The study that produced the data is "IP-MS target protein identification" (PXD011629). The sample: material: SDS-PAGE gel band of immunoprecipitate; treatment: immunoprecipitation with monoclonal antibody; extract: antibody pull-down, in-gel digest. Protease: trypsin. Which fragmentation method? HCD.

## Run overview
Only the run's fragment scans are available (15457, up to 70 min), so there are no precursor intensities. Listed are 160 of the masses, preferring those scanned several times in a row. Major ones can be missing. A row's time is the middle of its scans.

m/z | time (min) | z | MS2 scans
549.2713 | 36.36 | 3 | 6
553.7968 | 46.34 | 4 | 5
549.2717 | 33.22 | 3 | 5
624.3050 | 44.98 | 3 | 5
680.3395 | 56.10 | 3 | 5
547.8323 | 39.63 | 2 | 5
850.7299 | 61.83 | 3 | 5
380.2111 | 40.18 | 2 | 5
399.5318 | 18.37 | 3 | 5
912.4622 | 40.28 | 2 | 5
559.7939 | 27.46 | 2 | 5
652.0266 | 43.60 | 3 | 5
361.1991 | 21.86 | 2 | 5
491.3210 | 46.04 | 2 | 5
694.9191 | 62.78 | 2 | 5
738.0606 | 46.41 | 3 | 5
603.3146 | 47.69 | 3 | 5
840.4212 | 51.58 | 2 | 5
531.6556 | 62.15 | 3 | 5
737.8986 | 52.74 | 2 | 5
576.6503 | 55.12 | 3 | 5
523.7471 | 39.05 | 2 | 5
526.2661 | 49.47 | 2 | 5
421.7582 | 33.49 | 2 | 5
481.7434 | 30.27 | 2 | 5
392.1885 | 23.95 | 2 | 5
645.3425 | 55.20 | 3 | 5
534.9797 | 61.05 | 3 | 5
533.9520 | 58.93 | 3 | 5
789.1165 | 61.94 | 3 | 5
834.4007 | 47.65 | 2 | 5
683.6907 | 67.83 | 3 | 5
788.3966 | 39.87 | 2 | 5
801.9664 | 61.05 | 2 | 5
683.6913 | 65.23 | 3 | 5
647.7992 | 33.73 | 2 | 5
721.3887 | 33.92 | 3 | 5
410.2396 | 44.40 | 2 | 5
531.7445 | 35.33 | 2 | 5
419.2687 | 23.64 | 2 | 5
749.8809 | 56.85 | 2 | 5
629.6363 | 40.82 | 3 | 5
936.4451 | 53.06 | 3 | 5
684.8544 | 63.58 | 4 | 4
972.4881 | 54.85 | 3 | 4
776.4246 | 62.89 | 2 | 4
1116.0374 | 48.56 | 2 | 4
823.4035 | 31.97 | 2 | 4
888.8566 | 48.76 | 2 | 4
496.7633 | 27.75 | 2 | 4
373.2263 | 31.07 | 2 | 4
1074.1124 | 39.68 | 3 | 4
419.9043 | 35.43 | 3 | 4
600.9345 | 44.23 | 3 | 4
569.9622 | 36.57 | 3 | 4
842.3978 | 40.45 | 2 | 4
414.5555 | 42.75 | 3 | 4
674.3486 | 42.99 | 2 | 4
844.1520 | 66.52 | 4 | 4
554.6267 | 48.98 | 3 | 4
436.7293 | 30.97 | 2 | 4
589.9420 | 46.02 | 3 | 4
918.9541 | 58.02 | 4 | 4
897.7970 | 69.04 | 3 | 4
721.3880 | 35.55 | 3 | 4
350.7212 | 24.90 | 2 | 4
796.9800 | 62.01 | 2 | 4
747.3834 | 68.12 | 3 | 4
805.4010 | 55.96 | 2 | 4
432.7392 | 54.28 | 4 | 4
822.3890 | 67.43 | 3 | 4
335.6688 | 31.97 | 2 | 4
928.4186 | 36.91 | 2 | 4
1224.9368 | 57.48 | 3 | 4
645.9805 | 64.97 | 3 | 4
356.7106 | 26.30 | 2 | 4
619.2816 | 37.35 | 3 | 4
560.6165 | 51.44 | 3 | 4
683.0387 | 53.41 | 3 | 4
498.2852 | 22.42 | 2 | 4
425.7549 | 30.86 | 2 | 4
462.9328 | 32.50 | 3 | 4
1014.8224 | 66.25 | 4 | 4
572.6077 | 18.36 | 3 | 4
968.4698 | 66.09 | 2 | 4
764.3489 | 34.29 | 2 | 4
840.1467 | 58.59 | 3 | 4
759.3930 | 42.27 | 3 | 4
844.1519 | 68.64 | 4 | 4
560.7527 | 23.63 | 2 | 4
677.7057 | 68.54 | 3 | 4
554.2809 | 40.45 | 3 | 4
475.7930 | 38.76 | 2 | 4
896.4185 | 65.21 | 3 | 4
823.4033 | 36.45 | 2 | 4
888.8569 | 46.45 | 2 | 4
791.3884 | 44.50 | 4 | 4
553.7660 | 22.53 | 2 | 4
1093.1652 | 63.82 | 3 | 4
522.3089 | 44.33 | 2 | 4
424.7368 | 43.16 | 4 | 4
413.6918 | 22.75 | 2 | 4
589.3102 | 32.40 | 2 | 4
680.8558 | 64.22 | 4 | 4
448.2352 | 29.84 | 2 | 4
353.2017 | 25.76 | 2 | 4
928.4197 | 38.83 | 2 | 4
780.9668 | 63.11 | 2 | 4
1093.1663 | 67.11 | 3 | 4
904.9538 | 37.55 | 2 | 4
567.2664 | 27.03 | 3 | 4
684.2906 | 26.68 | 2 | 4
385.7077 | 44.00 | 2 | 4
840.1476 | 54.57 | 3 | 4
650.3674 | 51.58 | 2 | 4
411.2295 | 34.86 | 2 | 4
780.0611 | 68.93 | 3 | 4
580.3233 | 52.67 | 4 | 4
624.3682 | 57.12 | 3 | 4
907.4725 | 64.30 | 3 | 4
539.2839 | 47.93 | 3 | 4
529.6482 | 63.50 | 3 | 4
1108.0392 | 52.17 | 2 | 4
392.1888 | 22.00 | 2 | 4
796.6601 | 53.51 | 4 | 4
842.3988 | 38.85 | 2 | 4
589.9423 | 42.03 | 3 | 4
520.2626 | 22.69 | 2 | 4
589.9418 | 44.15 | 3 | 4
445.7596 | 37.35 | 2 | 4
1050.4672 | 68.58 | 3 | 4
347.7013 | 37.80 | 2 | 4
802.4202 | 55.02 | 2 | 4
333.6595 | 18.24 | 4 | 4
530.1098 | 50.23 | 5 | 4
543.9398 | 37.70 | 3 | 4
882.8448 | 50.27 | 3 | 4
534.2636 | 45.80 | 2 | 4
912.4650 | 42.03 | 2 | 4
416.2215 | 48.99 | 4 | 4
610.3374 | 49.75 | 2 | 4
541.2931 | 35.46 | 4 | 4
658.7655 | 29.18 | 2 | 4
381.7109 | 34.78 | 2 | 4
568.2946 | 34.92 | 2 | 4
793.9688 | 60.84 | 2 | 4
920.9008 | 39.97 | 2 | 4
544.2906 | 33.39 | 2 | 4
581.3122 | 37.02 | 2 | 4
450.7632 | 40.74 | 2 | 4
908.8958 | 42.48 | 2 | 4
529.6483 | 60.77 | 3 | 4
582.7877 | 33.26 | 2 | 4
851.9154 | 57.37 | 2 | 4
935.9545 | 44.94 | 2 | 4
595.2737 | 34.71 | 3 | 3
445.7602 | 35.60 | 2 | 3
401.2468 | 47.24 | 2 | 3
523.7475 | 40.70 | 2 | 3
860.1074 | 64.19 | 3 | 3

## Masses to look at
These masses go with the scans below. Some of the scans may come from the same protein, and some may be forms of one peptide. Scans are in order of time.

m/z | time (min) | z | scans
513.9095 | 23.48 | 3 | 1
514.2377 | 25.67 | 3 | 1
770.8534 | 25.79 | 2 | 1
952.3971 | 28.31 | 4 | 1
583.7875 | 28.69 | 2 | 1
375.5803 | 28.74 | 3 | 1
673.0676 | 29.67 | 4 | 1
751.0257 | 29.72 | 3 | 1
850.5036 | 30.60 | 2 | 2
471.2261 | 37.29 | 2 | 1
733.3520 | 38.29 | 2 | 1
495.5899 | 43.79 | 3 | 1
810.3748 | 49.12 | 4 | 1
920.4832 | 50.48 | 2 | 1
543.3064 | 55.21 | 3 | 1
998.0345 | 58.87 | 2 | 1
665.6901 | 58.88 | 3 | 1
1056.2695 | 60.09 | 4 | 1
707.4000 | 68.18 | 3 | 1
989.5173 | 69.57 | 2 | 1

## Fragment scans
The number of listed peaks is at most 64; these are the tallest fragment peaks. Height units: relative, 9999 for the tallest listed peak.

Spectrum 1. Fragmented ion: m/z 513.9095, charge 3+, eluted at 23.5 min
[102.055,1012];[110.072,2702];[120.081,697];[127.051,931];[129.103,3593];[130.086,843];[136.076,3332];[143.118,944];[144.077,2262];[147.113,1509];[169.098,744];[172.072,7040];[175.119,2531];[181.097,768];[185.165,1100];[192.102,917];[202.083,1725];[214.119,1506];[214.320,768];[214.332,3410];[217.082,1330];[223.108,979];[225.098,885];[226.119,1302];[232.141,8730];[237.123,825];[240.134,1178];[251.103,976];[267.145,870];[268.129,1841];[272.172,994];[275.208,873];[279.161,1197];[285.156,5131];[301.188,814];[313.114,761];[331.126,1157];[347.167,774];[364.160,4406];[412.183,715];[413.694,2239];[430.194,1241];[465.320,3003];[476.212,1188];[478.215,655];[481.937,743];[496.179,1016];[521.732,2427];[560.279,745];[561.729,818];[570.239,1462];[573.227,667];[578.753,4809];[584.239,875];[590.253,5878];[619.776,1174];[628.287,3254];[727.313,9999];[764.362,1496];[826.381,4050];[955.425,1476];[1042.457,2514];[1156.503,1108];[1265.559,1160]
Assignments: y1+ +R = 175.119, y2+ +G = 232.141, y3+ +D = 347.167, y4+ +E = 476.212, y5+ +N = 590.253, y6+ +H = 727.313, y6++ = 364.160, y7+ +V = 826.381, y7++ = 413.694, y8+ +E = 955.425, y8++ = 478.215, y9+ +S = 1042.457, y9++ = 521.732, y10+ +N = 1156.503, y10++ = 578.753, y11++ +V = 628.287, b2+ +NG = 172.072, b3+ +L = 285.156, y5-NH3+ = 573.227, y10-NH3++ = 570.239, y11-NH3++ = 619.776, b3-H2O+ = 267.145, b3-NH3+ = 268.129, a2+ = 144.077, int. NS = 202.083, int. VN = 214.119, int. SE = 217.082, int. NSE-H2O = 313.114, int. NSE = 331.126, int. VNSE = 430.194, int. HNED = 496.179, E immonium = 102.055, H immonium = 110.072
Rank 1: NGLVNSEVHNEDGR
How sure: 0.99
Also possible: none in contention
Protein: Transmembrane protein 106B (TMEM106B, Q9NUM4, Homo sapiens)

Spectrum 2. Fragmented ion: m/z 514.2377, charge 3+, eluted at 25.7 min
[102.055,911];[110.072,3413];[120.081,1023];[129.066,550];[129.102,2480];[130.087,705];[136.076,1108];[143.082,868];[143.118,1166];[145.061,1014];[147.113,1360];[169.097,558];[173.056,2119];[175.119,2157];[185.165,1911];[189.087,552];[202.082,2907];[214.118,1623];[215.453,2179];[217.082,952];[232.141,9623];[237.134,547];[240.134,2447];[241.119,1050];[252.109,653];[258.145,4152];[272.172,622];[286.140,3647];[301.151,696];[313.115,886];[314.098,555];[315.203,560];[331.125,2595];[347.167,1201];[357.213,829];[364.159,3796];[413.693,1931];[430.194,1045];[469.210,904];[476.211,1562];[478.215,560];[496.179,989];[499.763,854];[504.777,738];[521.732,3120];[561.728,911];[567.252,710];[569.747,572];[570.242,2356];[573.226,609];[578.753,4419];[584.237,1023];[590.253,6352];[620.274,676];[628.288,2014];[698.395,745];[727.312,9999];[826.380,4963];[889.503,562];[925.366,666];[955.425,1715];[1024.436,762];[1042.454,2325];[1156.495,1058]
Relative to scan 1, this peptide measures about 0.98 Da heavier. The peaks in common include scan 1's y7++, y8+, y8++, y9+, y9++, y10+, y10++ and y11++. Shifted by that mass: scan 1's b2+ to 173.056, b3+ to 286.140.
Assignments: y1+ +R = 175.119, y2+ +G = 232.141, y3+ +D = 347.167, y4+ +E = 476.211, y5+ +N = 590.253, y6+ +H = 727.312, y6++ = 364.159, y7+ +V = 826.380, y7++ = 413.693, y8+ +E = 955.425, y8++ = 478.215, y9+ +S = 1042.454, y9++ = 521.732, y10+ +N = 1156.495, y10++ = 578.753, y11++ +V = 628.288, b2+ +N[Deamidated]G = 173.056, b3+ +L = 286.140, y5-NH3+ = 573.226, y8-H2O++ = 469.210, y9-H2O+ = 1024.436, y10-H2O++ = 569.747, y10-NH3++ = 570.242, a2+ = 145.061, a3+ = 258.145, int. SE-CO = 189.087, int. NS = 202.082, int. VN = 214.118, int. SE = 217.082, int. VH = 237.134, int. HN = 252.109, int. VNS = 301.151, int. NSE-H2O = 313.115, int. NSE = 331.125, int. VNSE = 430.194, int. HNED = 496.179, E immonium = 102.055, H immonium = 110.072
Rank 1: N[Deamidated]GLVNSEVHNEDGR
How sure: 0.98
Also possible: none in contention
Protein: Transmembrane protein 106B (TMEM106B, Q9NUM4, Homo sapiens)

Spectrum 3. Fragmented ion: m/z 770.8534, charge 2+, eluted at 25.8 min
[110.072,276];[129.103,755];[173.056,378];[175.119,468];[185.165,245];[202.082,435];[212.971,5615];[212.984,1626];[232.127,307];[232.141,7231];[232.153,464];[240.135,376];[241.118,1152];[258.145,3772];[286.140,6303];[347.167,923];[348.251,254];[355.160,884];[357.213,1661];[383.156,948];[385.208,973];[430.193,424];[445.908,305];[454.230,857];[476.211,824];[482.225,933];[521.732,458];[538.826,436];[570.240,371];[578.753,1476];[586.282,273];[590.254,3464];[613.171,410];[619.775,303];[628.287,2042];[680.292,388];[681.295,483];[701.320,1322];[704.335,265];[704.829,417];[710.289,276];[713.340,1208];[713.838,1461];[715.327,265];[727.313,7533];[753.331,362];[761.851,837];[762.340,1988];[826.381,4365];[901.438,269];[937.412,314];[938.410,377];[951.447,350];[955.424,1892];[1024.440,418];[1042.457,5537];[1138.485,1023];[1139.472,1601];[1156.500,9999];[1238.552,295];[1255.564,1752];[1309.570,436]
The same neutral mass as scan 2, in a different charge state and at about the same time. The peaks in common include that scan's y6+, y7+, y8+, y9+, y9++, y10+, y10++ and y11++.
Assignments: y1+ +R = 175.119, y2+ +G = 232.141, y3+ +D = 347.167, y4+ +E = 476.211, y5+ +N = 590.254, y6+ +H = 727.313, y7+ +V = 826.381, y8+ +E = 955.424, y9+ +S = 1042.457, y9++ = 521.732, y10+ +N = 1156.500, y10++ = 578.753, y11+ +V = 1255.564, y11++ = 628.287, y13++ +GL = 713.340, b2+ +N[Deamidated]G = 173.056, b3+ +L = 286.140, b4+ +V = 385.208, b6+ +NS = 586.282, b7+ +E = 715.327, b9+ +VH = 951.447, b12+ +NED = 1309.570, y6-NH3+ = 710.289, y8-H2O+ = 937.412, y9-H2O+ = 1024.440, y10-H2O+ = 1138.485, y10-NH3+ = 1139.472, y10-NH3++ = 570.240, y11-NH3+ = 1238.552, y11-NH3++ = 619.775, y13-H2O++ = 704.335, y13-NH3++ = 704.829, b5-NH3+ = 482.225, a3+ = 258.145, a4+ = 357.213, prec-H2O++ = 761.851, prec-NH3++ = 762.340, int. NS = 202.082, int. VNSE = 430.193, H immonium = 110.072, y13++ isotope = 713.838
Rank 1: N[Deamidated]GLVNSEVHNEDGR
How sure: 0.99
Also possible: none in contention
Protein: Transmembrane protein 106B (TMEM106B, Q9NUM4, Homo sapiens)

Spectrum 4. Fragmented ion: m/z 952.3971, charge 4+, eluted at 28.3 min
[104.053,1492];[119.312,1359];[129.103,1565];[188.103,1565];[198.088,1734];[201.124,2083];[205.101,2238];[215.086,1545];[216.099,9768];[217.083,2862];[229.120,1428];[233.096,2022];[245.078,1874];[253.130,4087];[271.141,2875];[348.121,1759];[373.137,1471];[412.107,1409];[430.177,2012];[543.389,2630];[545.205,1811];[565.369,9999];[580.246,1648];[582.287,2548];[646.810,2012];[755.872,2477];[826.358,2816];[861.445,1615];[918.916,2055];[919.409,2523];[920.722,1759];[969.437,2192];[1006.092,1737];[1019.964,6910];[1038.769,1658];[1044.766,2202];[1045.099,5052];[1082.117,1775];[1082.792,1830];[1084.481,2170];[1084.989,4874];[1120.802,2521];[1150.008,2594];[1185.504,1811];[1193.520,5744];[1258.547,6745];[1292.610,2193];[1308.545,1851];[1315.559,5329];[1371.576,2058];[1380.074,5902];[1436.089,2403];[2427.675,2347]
Assignments: y8+ = 861.445, y11++ +NST = 582.287, y12+ +E = 1292.610, y12++ = 646.810, y15++ +DED = 826.358, y17++ +GK = 918.916, y18++ +T = 969.437, y19++ +T = 1019.964, y20++ +E = 1084.481, y21++ +M = 1150.008, y22++ +S = 1193.520, y24++ +DE = 1315.559, y25++ +E = 1380.074, y27+++ +EQ = 1006.092, y29+++ +LD = 1082.117, b3+ +GGT = 216.099, y1-H2O+ = 129.103, y25-NH3++ = 1371.576, b3-H2O+ = 198.088, b5-H2O+ = 430.177, b6-H2O+ = 545.205, a3+ = 188.103, int. DL-CO = 201.124, int. TM-CO = 205.101, int. TM-H2O = 215.086, int. TD = 217.083, int. DL = 229.120, int. TM = 233.096, int. DE = 245.078, int. MTD = 348.121, int. DEQ = 373.137, M immonium = 104.053, y17++ isotope = 919.409, y20++ isotope = 1084.989
Rank 1: GGTMTDLDEQEDESMETTGKDEDENSTGNKGEQTK
How sure: 0.90
Also possible: none in contention
Protein: SWI/SNF complex subunit SMARCC2 (SMARCC2, Q8TAQ2, Homo sapiens)

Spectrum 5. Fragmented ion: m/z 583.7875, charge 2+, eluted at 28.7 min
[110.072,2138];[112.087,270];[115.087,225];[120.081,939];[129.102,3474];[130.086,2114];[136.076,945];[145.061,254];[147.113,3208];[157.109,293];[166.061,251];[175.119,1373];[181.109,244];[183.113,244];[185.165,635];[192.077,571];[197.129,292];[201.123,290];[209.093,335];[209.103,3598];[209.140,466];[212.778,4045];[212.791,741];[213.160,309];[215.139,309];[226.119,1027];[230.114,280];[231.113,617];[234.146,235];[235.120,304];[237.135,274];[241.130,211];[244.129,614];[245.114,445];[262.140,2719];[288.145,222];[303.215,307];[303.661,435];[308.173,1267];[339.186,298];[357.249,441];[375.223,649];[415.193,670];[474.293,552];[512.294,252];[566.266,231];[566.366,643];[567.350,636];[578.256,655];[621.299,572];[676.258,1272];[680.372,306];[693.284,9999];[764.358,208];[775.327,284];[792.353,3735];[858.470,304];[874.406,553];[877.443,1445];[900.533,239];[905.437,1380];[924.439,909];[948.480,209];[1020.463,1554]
Assignments: y1+ +K = 147.113, y2+ +D = 262.140, y3+ +L = 375.223, y4+ +V = 474.293, b3+ +REE = 415.193, b4+ +Y = 578.256, b5+ +D = 693.284, b6+ +V = 792.353, b7+ +L = 905.437, b8+ +D = 1020.463, y1-H2O+ = 129.102, y1-NH3+ = 130.086, y2-H2O+ = 244.129, y2-NH3+ = 245.114, b5-NH3+ = 676.258, b6-NH3+ = 775.327, a6+ = 764.358, a7+ = 877.443, int. VL-CO = 185.165, int. VL = 213.160, R-NH3 immonium = 112.087, Y immonium = 136.076
Rank 1: REEYDVLDK
How sure: 0.99
Also possible: none in contention
Protein: T-cell surface glycoprotein CD3 zeta chain (CD247, P20963, Homo sapiens)

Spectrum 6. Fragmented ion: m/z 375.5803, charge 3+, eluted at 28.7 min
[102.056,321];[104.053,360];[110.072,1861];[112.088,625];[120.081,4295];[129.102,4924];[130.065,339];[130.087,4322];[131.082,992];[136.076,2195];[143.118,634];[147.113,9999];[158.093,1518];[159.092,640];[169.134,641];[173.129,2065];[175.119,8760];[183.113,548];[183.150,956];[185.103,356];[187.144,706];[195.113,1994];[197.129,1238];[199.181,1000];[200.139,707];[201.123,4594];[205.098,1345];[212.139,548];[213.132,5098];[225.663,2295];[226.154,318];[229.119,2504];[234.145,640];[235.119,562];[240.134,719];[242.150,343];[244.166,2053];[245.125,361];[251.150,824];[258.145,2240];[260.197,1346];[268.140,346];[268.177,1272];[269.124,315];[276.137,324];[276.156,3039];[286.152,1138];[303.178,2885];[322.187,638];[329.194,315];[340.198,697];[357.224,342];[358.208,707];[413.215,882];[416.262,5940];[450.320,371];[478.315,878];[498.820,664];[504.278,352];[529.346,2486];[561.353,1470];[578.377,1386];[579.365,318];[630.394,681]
Assignments: y1+ +R = 175.119, y2+ +Q = 303.178, y3+ +L = 416.262, y4+ +L = 529.346, y5+ +T = 630.394, y8++ +RPL = 498.820, y1-NH3+ = 158.093, y2-NH3+ = 286.152, b2-NH3+ = 268.177, b4-NH3+ = 478.315, b5-H2O+ = 578.377, b5-NH3+ = 579.365, R-NH3 immonium = 112.088
Rank 1: KRPLTLLQR
How sure: 0.99
Also possible: none in contention
Protein: Zinc finger protein-like 1 (ZFPL1, O95159, Homo sapiens)

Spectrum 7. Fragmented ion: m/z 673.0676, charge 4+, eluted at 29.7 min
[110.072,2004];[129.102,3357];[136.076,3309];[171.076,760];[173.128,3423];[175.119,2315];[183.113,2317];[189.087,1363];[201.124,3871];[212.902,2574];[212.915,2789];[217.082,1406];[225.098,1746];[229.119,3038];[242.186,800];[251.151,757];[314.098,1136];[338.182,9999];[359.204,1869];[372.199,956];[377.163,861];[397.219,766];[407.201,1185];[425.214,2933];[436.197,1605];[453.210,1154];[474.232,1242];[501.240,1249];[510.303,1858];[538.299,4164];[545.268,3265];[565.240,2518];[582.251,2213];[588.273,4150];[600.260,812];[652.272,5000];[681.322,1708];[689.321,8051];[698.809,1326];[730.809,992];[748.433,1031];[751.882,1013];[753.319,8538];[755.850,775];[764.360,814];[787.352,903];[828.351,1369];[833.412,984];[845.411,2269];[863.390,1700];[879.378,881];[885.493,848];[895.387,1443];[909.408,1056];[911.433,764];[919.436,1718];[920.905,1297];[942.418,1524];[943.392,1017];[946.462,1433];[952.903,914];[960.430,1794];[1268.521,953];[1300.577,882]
Assignments: y1+ +R = 175.119, y3+ +NM[Oxidation] = 436.197, y4+ +E = 565.240, y5+ +S = 652.272, y6+ +T = 753.319, y6++ = 377.163, y8+ +GV = 909.408, b2+ +SL = 201.124, b4+ +SH = 425.214, b5+ +L = 538.299, b7+ +PL = 748.433, b8+ +H = 885.493, b14++ = 751.882, b15++ +Y = 833.412, b17++ +DG = 919.436, y3-CH4SO+ = 372.199, y4-CH4SO+ = 501.240, y5-CH4SO+ = 588.273, y6-CH4SO+ = 689.321, y8-CH4SO+ = 845.411, b2-H2O+ = 183.113, b4-H2O+ = 407.201, a2+ = 173.128, a4+ = 397.219, a5+ = 510.303, int. LSH = 338.182, H immonium = 110.072, Y immonium = 136.076
Rank 1: SLSHLPLHSSKEDAYDGVTSENM[Oxidation]R
How sure: 0.99
Also possible: none in contention
Protein: Transmembrane protein 106B (TMEM106B, Q9NUM4, Homo sapiens)

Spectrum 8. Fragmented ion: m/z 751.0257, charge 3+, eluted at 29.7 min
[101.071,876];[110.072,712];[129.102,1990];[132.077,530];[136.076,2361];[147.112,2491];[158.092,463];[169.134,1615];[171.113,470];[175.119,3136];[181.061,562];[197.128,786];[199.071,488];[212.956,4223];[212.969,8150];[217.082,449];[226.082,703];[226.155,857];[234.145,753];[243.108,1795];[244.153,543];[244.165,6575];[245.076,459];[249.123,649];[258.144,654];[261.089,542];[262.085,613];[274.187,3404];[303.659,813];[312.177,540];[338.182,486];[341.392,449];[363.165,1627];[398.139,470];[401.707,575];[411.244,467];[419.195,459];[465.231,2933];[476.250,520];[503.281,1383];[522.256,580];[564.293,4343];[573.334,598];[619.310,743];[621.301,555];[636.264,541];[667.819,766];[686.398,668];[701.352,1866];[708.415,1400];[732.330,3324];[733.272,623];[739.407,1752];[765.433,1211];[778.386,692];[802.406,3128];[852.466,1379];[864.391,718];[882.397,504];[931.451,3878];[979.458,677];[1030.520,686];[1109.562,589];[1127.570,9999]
Assignments: y1+ +K = 147.112, y2+ +S = 234.145, y5+ +SGS = 465.231, y6+ +V = 564.293, y7+ +H = 701.352, y8+ +T = 802.406, y8++ = 401.707, y9+ +E = 931.451, y10+ +V = 1030.520, y11+ +P = 1127.570, y15++ = 778.386, b2+ +LG = 171.113, b8+ = 882.397, y1-H2O+ = 129.102, y11-H2O+ = 1109.562, y12-H2O++ = 619.310, b8-H2O+ = 864.391, a3+ = 244.165, int. PV-CO = 169.134, int. PV = 197.128, int. NQ = 243.108, int. NM[Oxidation] = 262.085, int. THV = 338.182, int. M[Oxidation]YS = 398.139, Q immonium = 101.071, H immonium = 110.072, Y immonium = 136.076
Rank 1: LGTNM[Oxidation]YSVNQPVETHVSGSSK
How sure: 0.99
Also possible: none in contention
Protein: Protein OSCP1 (OSCP1, Q8WVF1, Homo sapiens)

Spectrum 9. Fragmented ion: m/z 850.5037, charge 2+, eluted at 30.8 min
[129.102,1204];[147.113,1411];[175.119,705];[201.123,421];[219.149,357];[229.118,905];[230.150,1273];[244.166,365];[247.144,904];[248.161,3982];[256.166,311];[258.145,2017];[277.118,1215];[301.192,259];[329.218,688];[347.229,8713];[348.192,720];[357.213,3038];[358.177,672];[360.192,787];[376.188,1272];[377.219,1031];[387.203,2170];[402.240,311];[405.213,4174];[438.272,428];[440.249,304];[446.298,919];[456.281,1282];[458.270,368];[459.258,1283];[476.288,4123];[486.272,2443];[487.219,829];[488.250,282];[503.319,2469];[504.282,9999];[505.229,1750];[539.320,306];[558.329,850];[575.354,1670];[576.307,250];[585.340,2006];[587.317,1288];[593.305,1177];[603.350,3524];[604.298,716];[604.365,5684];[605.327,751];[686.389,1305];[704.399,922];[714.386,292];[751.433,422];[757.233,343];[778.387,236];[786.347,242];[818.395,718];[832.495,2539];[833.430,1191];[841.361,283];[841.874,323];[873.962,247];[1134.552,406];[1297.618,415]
Assignments: none
Rank 1: unassigned

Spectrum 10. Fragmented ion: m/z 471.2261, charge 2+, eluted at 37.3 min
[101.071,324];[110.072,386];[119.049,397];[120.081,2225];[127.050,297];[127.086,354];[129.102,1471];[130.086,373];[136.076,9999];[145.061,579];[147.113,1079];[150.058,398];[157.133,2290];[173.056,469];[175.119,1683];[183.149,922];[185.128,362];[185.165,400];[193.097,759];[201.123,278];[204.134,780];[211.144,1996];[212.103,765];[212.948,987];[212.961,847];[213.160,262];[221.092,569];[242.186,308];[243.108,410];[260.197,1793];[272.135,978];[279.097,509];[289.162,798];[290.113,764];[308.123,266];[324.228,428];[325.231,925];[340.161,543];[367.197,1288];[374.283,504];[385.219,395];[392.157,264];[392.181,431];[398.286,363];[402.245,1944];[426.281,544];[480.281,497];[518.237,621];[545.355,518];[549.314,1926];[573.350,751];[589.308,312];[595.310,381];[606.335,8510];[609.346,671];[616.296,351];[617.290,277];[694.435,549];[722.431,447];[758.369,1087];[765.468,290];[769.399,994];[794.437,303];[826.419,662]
Assignments: y1+ +R = 175.119, y4+ +NFL = 549.314, y5+ +G = 606.335, b2+ +GY = 221.092, y5-NH3+ = 589.308, a2+ = 193.097, a3+ = 308.123, int. DG-CO = 145.061, int. DG = 173.056, int. YD = 279.097, F immonium = 120.081, Y immonium = 136.076
Rank 1: GYDGNFLR
How sure: 0.50
Also possible: anything else 0.50
Protein: MORN repeat-containing protein 5 (morn5, Q4VBJ9, Danio rerio), if the peptide is right

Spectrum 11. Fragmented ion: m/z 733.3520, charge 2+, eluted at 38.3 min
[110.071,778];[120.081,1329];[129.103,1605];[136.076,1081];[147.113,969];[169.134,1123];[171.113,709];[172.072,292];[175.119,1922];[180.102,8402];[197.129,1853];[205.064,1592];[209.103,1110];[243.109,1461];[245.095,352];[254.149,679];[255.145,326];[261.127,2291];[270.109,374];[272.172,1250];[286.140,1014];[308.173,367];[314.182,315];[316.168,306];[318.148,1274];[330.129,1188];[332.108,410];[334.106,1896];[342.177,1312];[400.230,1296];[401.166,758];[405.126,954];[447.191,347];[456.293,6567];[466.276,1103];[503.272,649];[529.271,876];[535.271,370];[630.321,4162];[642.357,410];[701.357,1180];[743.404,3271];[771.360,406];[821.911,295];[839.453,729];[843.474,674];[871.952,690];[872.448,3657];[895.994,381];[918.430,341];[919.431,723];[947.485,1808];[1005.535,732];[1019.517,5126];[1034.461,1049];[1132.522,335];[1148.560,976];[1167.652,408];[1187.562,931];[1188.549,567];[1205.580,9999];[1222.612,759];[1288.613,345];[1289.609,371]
Assignments: y1+ +R = 175.119, y2+ +P = 272.172, y3+ +Q = 400.230, y4+ +E = 529.271, y5+ +T = 630.321, y6+ +I = 743.404, y7+ +E = 872.448, y8+ +F = 1019.517, y9+ +E = 1148.560, y10+ +G = 1205.580, b2+ +IM[Oxidation] = 261.127, b3+ +G = 318.148, b4+ +E = 447.191, y2-NH3+ = 255.145, y10-H2O+ = 1187.562, y10-NH3+ = 1188.549, y11-CH4SO+ = 1288.613, b2-CH4SO+ = 197.129, b3-CH4SO+ = 254.149, b8-H2O+ = 919.431, prec-CH4SO++ = 701.357, int. M[Oxidation]G = 205.064, int. M[Oxidation]GE = 334.106, F immonium = 120.081, y11-CH4SO+ isotope = 1289.609
Rank 1: IM[Oxidation]GEFEITEQPR
How sure: 0.99
Also possible: none in contention
Protein: Protein OSCP1 (OSCP1, Q8WVF1, Homo sapiens)

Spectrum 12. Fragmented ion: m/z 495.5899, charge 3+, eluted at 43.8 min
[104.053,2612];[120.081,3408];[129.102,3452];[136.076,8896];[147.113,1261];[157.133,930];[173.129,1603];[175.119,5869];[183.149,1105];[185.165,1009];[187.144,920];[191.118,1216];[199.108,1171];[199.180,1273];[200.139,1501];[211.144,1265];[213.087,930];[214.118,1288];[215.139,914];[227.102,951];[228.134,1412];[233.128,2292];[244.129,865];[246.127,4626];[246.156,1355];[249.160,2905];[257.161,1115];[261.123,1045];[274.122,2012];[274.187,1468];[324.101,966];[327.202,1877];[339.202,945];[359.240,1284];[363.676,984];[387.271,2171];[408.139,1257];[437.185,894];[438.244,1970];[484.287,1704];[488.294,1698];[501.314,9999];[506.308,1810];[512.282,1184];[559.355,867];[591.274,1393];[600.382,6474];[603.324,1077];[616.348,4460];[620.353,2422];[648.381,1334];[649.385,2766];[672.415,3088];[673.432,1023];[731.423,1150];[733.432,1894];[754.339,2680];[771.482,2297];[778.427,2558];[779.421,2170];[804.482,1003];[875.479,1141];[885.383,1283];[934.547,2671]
Assignments: y1+ +R = 175.119, y2+ +V = 274.187, y3+ +L = 387.271, y4+ +N = 501.314, y5+ +V = 600.382, y6+ +M = 731.423, b5+ = 591.274, b6+ +Y = 754.339, b7+ +M = 885.383, y2-NH3+ = 257.161, y4-NH3+ = 484.287, a2+ = 191.118, int. VNL = 327.202, int. DEY = 408.139, M immonium = 104.053, F immonium = 120.081, Y immonium = 136.076
Rank 1: AFKDEYMVNLVR
How sure: 0.99
Also possible: none in contention
Protein: Large ribosomal subunit protein mL39 (MRPL39, Q9NYK5, Homo sapiens)
Probable co-eluting peptide: LYC[Carbamidomethyl]IYVAIGQKR (3+, m/z 495.27): b3+ = 437.185, y4+ = 488.294, y6+ = 672.415, y7+ = 771.482, y8+ = 934.547

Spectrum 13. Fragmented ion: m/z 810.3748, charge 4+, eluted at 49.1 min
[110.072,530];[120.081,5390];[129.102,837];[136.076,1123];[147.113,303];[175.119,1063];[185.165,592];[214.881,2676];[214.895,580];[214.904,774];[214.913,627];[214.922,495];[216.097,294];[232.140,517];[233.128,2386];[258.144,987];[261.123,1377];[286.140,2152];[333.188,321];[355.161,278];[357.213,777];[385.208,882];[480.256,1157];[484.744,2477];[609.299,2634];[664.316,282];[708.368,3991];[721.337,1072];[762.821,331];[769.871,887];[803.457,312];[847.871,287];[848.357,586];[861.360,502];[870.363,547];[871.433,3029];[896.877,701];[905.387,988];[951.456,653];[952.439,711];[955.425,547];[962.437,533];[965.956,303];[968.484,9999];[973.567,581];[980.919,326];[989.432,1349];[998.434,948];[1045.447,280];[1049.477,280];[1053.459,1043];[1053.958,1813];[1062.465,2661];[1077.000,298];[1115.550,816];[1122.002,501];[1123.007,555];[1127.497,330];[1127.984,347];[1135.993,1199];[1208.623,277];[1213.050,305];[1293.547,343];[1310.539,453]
Assignments: y1+ +R = 175.119, y2+ +G = 232.140, y3+ +T = 333.188, y4+ +F = 480.256, y5+ +E = 609.299, y6+ +V = 708.368, y7+ +Y = 871.433, y8+ +P = 968.484, y8++ = 484.744, y9+ +F = 1115.550, b3+ +N[Deamidated]GL = 286.140, b4+ +V = 385.208, b9+ = 951.456, b19-NH3++ = 989.432, b20-NH3++ = 1053.459, a3+ = 258.144, a4+ = 357.213, int. SQ = 216.097, int. PY-CO = 233.128, int. PY = 261.123, H immonium = 110.072, F immonium = 120.081, Y immonium = 136.076, b20-NH3++ isotope = 1053.958
Rank 1: N[Deamidated]GLVNSEVHNEDGRNGDVSQFPYVEFTGR picked at isotope +1
How sure: 0.90
Also possible: none in contention
Protein: Transmembrane protein 106B (TMEM106B, Q9NUM4, Homo sapiens)

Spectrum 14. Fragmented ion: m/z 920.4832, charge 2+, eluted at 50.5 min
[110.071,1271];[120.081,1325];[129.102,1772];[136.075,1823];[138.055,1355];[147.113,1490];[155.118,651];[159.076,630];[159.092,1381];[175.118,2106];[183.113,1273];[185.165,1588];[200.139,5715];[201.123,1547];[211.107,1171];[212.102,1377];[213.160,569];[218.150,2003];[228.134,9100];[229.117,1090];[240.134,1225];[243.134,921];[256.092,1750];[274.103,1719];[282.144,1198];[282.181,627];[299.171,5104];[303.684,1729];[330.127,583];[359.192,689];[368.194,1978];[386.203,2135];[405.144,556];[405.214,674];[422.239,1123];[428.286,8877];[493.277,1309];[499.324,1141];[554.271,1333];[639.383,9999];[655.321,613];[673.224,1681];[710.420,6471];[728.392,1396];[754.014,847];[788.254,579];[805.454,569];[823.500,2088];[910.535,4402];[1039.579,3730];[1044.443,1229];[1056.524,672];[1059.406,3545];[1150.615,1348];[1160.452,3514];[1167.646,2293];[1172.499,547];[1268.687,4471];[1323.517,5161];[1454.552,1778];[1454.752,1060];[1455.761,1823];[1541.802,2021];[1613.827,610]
Assignments: y1+ +K = 147.113, y2+ +A = 218.150, y4+ +PL = 428.286, y6+ +PN = 639.383, y7+ +A = 710.420, y8+ +I = 823.500, y9+ +S = 910.535, y10+ +E = 1039.579, y11+ +Q = 1167.646, y12+ +T = 1268.687, y13+ +W = 1454.752, y14+ +S = 1541.802, b2+ +NL = 228.134, b3+ +A = 299.171, b4+ +S = 386.203, y1-H2O+ = 129.102, y2-NH3+ = 201.123, y11-NH3+ = 1150.615, b2-NH3+ = 211.107, b3-NH3+ = 282.144, b4-H2O+ = 368.194, b5-H2O+ = 554.271, b6-H2O+ = 655.321, a2+ = 200.139, int. AS = 159.076, int. PN = 212.102, int. IAP = 282.181, int. PNPL = 422.239, int. PNPLA = 493.277, W immonium = 159.092, y13+ isotope = 1455.761
Rank 1: NLASWTQESIAPNPLAK
How sure: 0.99
Also possible: none in contention
Protein: Protein OSCP1 (OSCP1, Q8WVF1, Homo sapiens)

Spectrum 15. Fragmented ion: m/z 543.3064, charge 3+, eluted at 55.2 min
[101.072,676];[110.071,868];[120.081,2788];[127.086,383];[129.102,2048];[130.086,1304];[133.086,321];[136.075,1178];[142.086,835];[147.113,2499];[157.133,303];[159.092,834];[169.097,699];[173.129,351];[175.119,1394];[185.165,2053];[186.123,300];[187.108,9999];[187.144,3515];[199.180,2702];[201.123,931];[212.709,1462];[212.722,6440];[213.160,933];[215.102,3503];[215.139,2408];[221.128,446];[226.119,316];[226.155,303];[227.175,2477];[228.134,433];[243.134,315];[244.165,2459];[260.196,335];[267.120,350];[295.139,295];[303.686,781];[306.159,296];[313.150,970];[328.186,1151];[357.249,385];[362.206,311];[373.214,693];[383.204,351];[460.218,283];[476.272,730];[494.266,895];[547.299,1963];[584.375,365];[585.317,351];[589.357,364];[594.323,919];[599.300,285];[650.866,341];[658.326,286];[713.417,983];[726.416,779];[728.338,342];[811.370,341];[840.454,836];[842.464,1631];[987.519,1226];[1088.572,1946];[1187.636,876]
Assignments: y1+ +K = 147.113, y2+ +I = 260.196, y4+ +DT = 476.272, y5+ +L = 589.357, y6+ +H = 726.416, y7+ +N = 840.454, y8+ +F = 987.519, y8++ = 494.266, y9+ +T = 1088.572, y10+ +V = 1187.636, y10++ = 594.323, y11++ +L = 650.866, b2+ +DV = 215.102, b3+ +L = 328.186, y1-H2O+ = 129.102, y1-NH3+ = 130.086, y10-H2O++ = 585.317, a2+ = 187.108, int. VT-CO = 173.129, int. VL-CO = 185.165, int. TI-CO = 187.144, int. LL-CO = 199.180, int. VT = 201.123, int. VL = 213.160, int. TI = 215.139, int. LL = 227.175, H immonium = 110.071, F immonium = 120.081
Rank 1: DVLLVTFNHLDTIK
How sure: 0.99
Also possible: none in contention
Protein: Protein OSCP1 (OSCP1, Q8WVF1, Homo sapiens)

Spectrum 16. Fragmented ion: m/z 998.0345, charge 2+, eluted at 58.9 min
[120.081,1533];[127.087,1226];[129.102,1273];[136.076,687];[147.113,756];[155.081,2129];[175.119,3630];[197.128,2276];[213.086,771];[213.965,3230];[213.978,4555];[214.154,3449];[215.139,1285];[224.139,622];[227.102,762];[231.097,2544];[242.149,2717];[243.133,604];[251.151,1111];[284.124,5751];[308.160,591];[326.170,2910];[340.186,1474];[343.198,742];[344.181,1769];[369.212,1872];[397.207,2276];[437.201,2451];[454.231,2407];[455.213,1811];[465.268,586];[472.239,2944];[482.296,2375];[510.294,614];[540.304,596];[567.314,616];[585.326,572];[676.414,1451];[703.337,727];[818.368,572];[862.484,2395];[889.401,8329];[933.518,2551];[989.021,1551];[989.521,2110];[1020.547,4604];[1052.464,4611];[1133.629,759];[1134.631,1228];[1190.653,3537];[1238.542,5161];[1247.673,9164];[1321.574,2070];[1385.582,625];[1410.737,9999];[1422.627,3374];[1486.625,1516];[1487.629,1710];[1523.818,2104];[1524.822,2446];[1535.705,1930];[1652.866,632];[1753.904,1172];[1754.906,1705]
Assignments: y1+ +R = 175.119, y5+ = 676.414, y7+ +GE = 862.484, y8+ +A = 933.518, y9+ +S = 1020.547, y10+ +L = 1133.629, y10++ = 567.314, y11+ +G = 1190.653, y12+ +G = 1247.673, y13+ +Y = 1410.737, y14+ +I = 1523.818, y15+ +E = 1652.866, y16+ +T = 1753.904, b2+ +QL = 242.149, b3+ +T = 343.198, b4+ +E = 472.239, b5+ +I = 585.326, b2-H2O+ = 224.139, b3-NH3+ = 326.170, b4-H2O+ = 454.231, b4-NH3+ = 455.213, a2+ = 214.154, prec-H2O++ = 989.021, prec-NH3++ = 989.521, int. LT-H2O = 197.128, int. TE-H2O = 213.086, int. LT = 215.139, int. TE = 231.097, int. EI = 243.133, int. LTE = 344.181, F immonium = 120.081, Y immonium = 136.076, y14+ isotope = 1524.822, y16+ isotope = 1754.906
Rank 1: QLTEIYGGLSAGEFQLIR
How sure: 0.99
Also possible: none in contention
Protein: Protein OSCP1 (OSCP1, Q8WVF1, Homo sapiens)

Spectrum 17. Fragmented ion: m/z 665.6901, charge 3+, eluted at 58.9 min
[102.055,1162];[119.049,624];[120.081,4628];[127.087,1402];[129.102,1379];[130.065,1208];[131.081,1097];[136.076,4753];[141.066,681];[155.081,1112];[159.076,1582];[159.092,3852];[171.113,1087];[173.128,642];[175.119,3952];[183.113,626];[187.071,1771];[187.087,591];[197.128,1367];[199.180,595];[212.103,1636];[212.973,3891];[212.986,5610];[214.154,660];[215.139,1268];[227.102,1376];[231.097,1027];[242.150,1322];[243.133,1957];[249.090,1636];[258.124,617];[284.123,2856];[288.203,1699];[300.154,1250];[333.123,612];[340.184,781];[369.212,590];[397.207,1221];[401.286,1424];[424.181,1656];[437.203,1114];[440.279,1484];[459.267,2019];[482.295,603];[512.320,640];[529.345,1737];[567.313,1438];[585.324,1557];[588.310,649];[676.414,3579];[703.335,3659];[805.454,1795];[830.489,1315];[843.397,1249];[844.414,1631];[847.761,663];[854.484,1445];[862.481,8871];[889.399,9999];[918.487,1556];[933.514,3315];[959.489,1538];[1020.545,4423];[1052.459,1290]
Same neutral mass as scan 16, at another charge and at about the same time. Shared peaks include that scan's b2+, b5+, y1+, y5+, y7+, y8+, y9+ and y10++.
Assignments: y1+ +R = 175.119, y2+ +I = 288.203, y3+ +L = 401.286, y4+ +Q = 529.345, y5+ +F = 676.414, y6+ +E = 805.454, y7+ +G = 862.481, y8+ +A = 933.514, y9+ +S = 1020.545, y10++ +L = 567.313, b2+ +QL = 242.150, b5+ +TEI = 585.324, y4-NH3+ = 512.320, b8-H2O+ = 844.414, a2+ = 214.154, E immonium = 102.055, F immonium = 120.081, Y immonium = 136.076
Rank 1: QLTEIYGGLSAGEFQLIR
How sure: 0.99
Also possible: none in contention
Protein: Protein OSCP1 (OSCP1, Q8WVF1, Homo sapiens)

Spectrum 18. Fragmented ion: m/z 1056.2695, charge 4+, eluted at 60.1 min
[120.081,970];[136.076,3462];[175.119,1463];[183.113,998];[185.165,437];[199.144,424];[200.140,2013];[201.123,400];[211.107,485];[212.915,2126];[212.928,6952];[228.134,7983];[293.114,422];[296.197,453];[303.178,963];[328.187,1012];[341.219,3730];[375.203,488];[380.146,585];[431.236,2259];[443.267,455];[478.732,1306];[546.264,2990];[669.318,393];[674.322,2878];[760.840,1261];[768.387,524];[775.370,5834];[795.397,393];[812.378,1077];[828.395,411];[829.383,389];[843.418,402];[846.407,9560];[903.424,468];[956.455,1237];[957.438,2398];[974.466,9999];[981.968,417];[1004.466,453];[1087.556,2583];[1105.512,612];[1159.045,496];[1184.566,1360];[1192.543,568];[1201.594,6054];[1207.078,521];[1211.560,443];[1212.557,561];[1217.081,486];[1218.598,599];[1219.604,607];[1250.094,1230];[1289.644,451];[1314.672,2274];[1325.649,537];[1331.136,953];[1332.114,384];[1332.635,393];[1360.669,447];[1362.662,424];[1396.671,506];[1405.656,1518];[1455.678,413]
Assignments: y1+ +R = 175.119, y2+ +Q = 303.178, y3+ +Q = 431.236, y4+ +D = 546.264, y5+ +Q = 674.322, y6+ +T = 775.370, y7+ +A = 846.407, y8+ +Q = 974.466, y9+ +I = 1087.556, y10+ +N = 1201.594, y11+ +I = 1314.672, b2+ +LN = 228.134, b3+ +L = 341.219, b10+ = 1192.543, b20++ = 1159.045, y7-H2O+ = 828.395, y7-NH3+ = 829.383, y8-H2O+ = 956.455, y8-NH3+ = 957.438, y8-H2O++ = 478.732, y10-NH3+ = 1184.566, b2-NH3+ = 211.107, b21-NH3++ = 1207.078, b22-H2O++ = 1250.094, b23-NH3++ = 1332.114, a2+ = 200.140, int. LS-H2O = 183.113, int. LS = 201.123, int. YE = 293.114, int. NLF = 375.203, int. SYE = 380.146, F immonium = 120.081, Y immonium = 136.076
Rank 1: LNLFTTDEEEEQAALTRPEELSYEVINIQATQDQQR
How sure: 0.90
Also possible: none in contention
Protein: Protein OSCP1 (OSCP1, Q8WVF1, Homo sapiens)

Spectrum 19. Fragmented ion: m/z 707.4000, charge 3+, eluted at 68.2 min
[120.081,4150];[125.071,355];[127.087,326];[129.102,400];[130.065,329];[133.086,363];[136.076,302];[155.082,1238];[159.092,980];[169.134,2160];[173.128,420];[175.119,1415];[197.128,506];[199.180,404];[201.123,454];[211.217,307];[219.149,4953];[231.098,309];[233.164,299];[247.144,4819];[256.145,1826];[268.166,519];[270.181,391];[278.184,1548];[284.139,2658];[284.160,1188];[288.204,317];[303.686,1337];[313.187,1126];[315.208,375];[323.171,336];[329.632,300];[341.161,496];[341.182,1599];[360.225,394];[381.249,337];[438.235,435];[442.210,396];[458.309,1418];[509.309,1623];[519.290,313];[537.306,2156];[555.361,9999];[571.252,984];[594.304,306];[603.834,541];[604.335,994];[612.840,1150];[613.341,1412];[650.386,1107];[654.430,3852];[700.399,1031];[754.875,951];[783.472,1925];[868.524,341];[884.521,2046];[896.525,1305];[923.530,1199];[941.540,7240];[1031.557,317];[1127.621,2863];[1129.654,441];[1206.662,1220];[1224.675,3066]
Assignments: y1+ +R = 175.119, y2+ +I = 288.204, y4+ +GL = 458.309, y5+ +P = 555.361, y5++ = 278.184, y6+ +V = 654.430, y7+ +E = 783.472, y8+ +T = 884.521, y9+ +G = 941.540, y10+ +W = 1127.621, y11+ +P = 1224.675, y11++ = 612.840, b2+ +FV = 247.144, b3+ +L = 360.225, b7+ = 700.399, b9+ +PV = 896.525, y9-H2O+ = 923.530, y11-H2O+ = 1206.662, y11-H2O++ = 603.834, a2+ = 219.149, a9+ = 868.524, int. GP-CO = 127.087, int. GP = 155.082, int. PV-CO = 169.134, int. PV = 197.128, int. TE = 231.098, int. PW-CO = 256.145, int. PGL = 268.166, int. PW = 284.139, int. PVS = 284.160, int. PWG = 341.161, int. PVSG = 341.182, int. PGLI = 381.249, int. PVSGP = 438.235, int. PWGT = 442.210, int. PVSGPV = 537.306, int. PWGTE = 571.252, F immonium = 120.081, W immonium = 159.092, y11++ isotope = 613.341
Rank 1: FVLPVSGPVPWGTEVPGLIR
How sure: 0.99
Also possible: none in contention
Protein: Protein OSCP1 (OSCP1, Q8WVF1, Homo sapiens)

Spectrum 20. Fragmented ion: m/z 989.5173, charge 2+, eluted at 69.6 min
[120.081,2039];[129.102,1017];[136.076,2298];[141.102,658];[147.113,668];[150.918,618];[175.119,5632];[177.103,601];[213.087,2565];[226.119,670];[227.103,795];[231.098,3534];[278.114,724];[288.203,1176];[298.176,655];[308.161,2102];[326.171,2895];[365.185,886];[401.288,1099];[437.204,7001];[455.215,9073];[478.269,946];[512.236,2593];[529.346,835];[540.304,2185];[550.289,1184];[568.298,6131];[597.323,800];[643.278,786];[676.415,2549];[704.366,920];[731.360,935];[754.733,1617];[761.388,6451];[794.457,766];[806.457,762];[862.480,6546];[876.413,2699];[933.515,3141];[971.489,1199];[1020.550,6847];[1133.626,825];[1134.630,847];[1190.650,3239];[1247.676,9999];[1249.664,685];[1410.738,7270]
Relative to scan 17, the neutral mass is about 17.03 Da lighter. Recurring here: that scan's y1+, y2+, y3+, y4+, y5+, y7+, y8+ and y9+. Shifted by that mass: that scan's b5+ to 568.298.
Assignments: y1+ +R = 175.119, y2+ +I = 288.203, y3+ +L = 401.288, y4+ +Q = 529.346, y5+ +F = 676.415, y7+ +GE = 862.480, y8+ +A = 933.515, y9+ +S = 1020.550, y10+ +L = 1133.626, y11+ +G = 1190.650, y12+ +G = 1247.676, y13+ +Y = 1410.738, b3+ +[Gln->pyro-Glu]-QLT = 326.171, b4+ +E = 455.215, b5+ +I = 568.298, b6+ +Y = 731.360, b3-H2O+ = 308.161, b4-H2O+ = 437.204, b5-H2O+ = 550.289, a3+ = 298.176, a5+ = 540.304, int. TE-H2O = 213.087, int. TE = 231.098, int. YGG = 278.114, F immonium = 120.081, Y immonium = 136.076, y10+ isotope = 1134.630
Rank 1: [Gln->pyro-Glu]-QLTEIYGGLSAGEFQLIR
How sure: 0.99
Also possible: none in contention
Protein: Protein OSCP1 (OSCP1, Q8WVF1, Homo sapiens)

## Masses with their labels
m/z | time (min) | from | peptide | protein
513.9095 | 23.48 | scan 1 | NGLVNSEVHNEDGR | TMEM106B
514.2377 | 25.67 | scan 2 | N[Deamidated]GLVNSEVHNEDGR | TMEM106B
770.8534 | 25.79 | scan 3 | N[Deamidated]GLVNSEVHNEDGR | TMEM106B
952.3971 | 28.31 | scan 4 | GGTMTDLDEQEDESMETTGKDEDENSTGNKGEQTK | SMARCC2
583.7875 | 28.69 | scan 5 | REEYDVLDK | CD247
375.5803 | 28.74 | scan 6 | KRPLTLLQR | ZFPL1
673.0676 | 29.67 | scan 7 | SLSHLPLHSSKEDAYDGVTSENM[Oxidation]R | TMEM106B
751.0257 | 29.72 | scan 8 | LGTNM[Oxidation]YSVNQPVETHVSGSSK | OSCP1
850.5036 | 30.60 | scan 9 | no label | -
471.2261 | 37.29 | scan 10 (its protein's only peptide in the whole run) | GYDGNFLR (only a guess) | morn5, if the peptide is right (rests on one peptide)
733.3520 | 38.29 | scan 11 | IM[Oxidation]GEFEITEQPR | OSCP1
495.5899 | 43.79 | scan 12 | AFKDEYMVNLVR | MRPL39
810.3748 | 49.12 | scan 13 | N[Deamidated]GLVNSEVHNEDGRNGDVSQFPYVEFTGR picked at isotope +1 | TMEM106B
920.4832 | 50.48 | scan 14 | NLASWTQESIAPNPLAK | OSCP1
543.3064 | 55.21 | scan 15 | DVLLVTFNHLDTIK | OSCP1
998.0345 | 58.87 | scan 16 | QLTEIYGGLSAGEFQLIR | OSCP1
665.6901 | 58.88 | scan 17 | QLTEIYGGLSAGEFQLIR | OSCP1
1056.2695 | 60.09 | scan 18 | LNLFTTDEEEEQAALTRPEELSYEVINIQATQDQQR | OSCP1
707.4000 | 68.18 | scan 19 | FVLPVSGPVPWGTEVPGLIR | OSCP1
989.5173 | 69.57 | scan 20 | [Gln->pyro-Glu]-QLTEIYGGLSAGEFQLIR | OSCP1

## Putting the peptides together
- Scans 1, 2, 3, 7 and 13: 3 peptides of Transmembrane protein 106B (TMEM106B, Q9NUM4, Homo sapiens). These scans cover residues 4-56 of its 274 residues.
- Scans 8, 11, 14, 15, 16, 17, 18, 19 and 20: 7 peptides of Protein OSCP1 (OSCP1, Q8WVF1, Homo sapiens). These scans cover residues 120-133, 152-169, 198-217, 256-293, 320-355 and 362-373 of its 389 residues.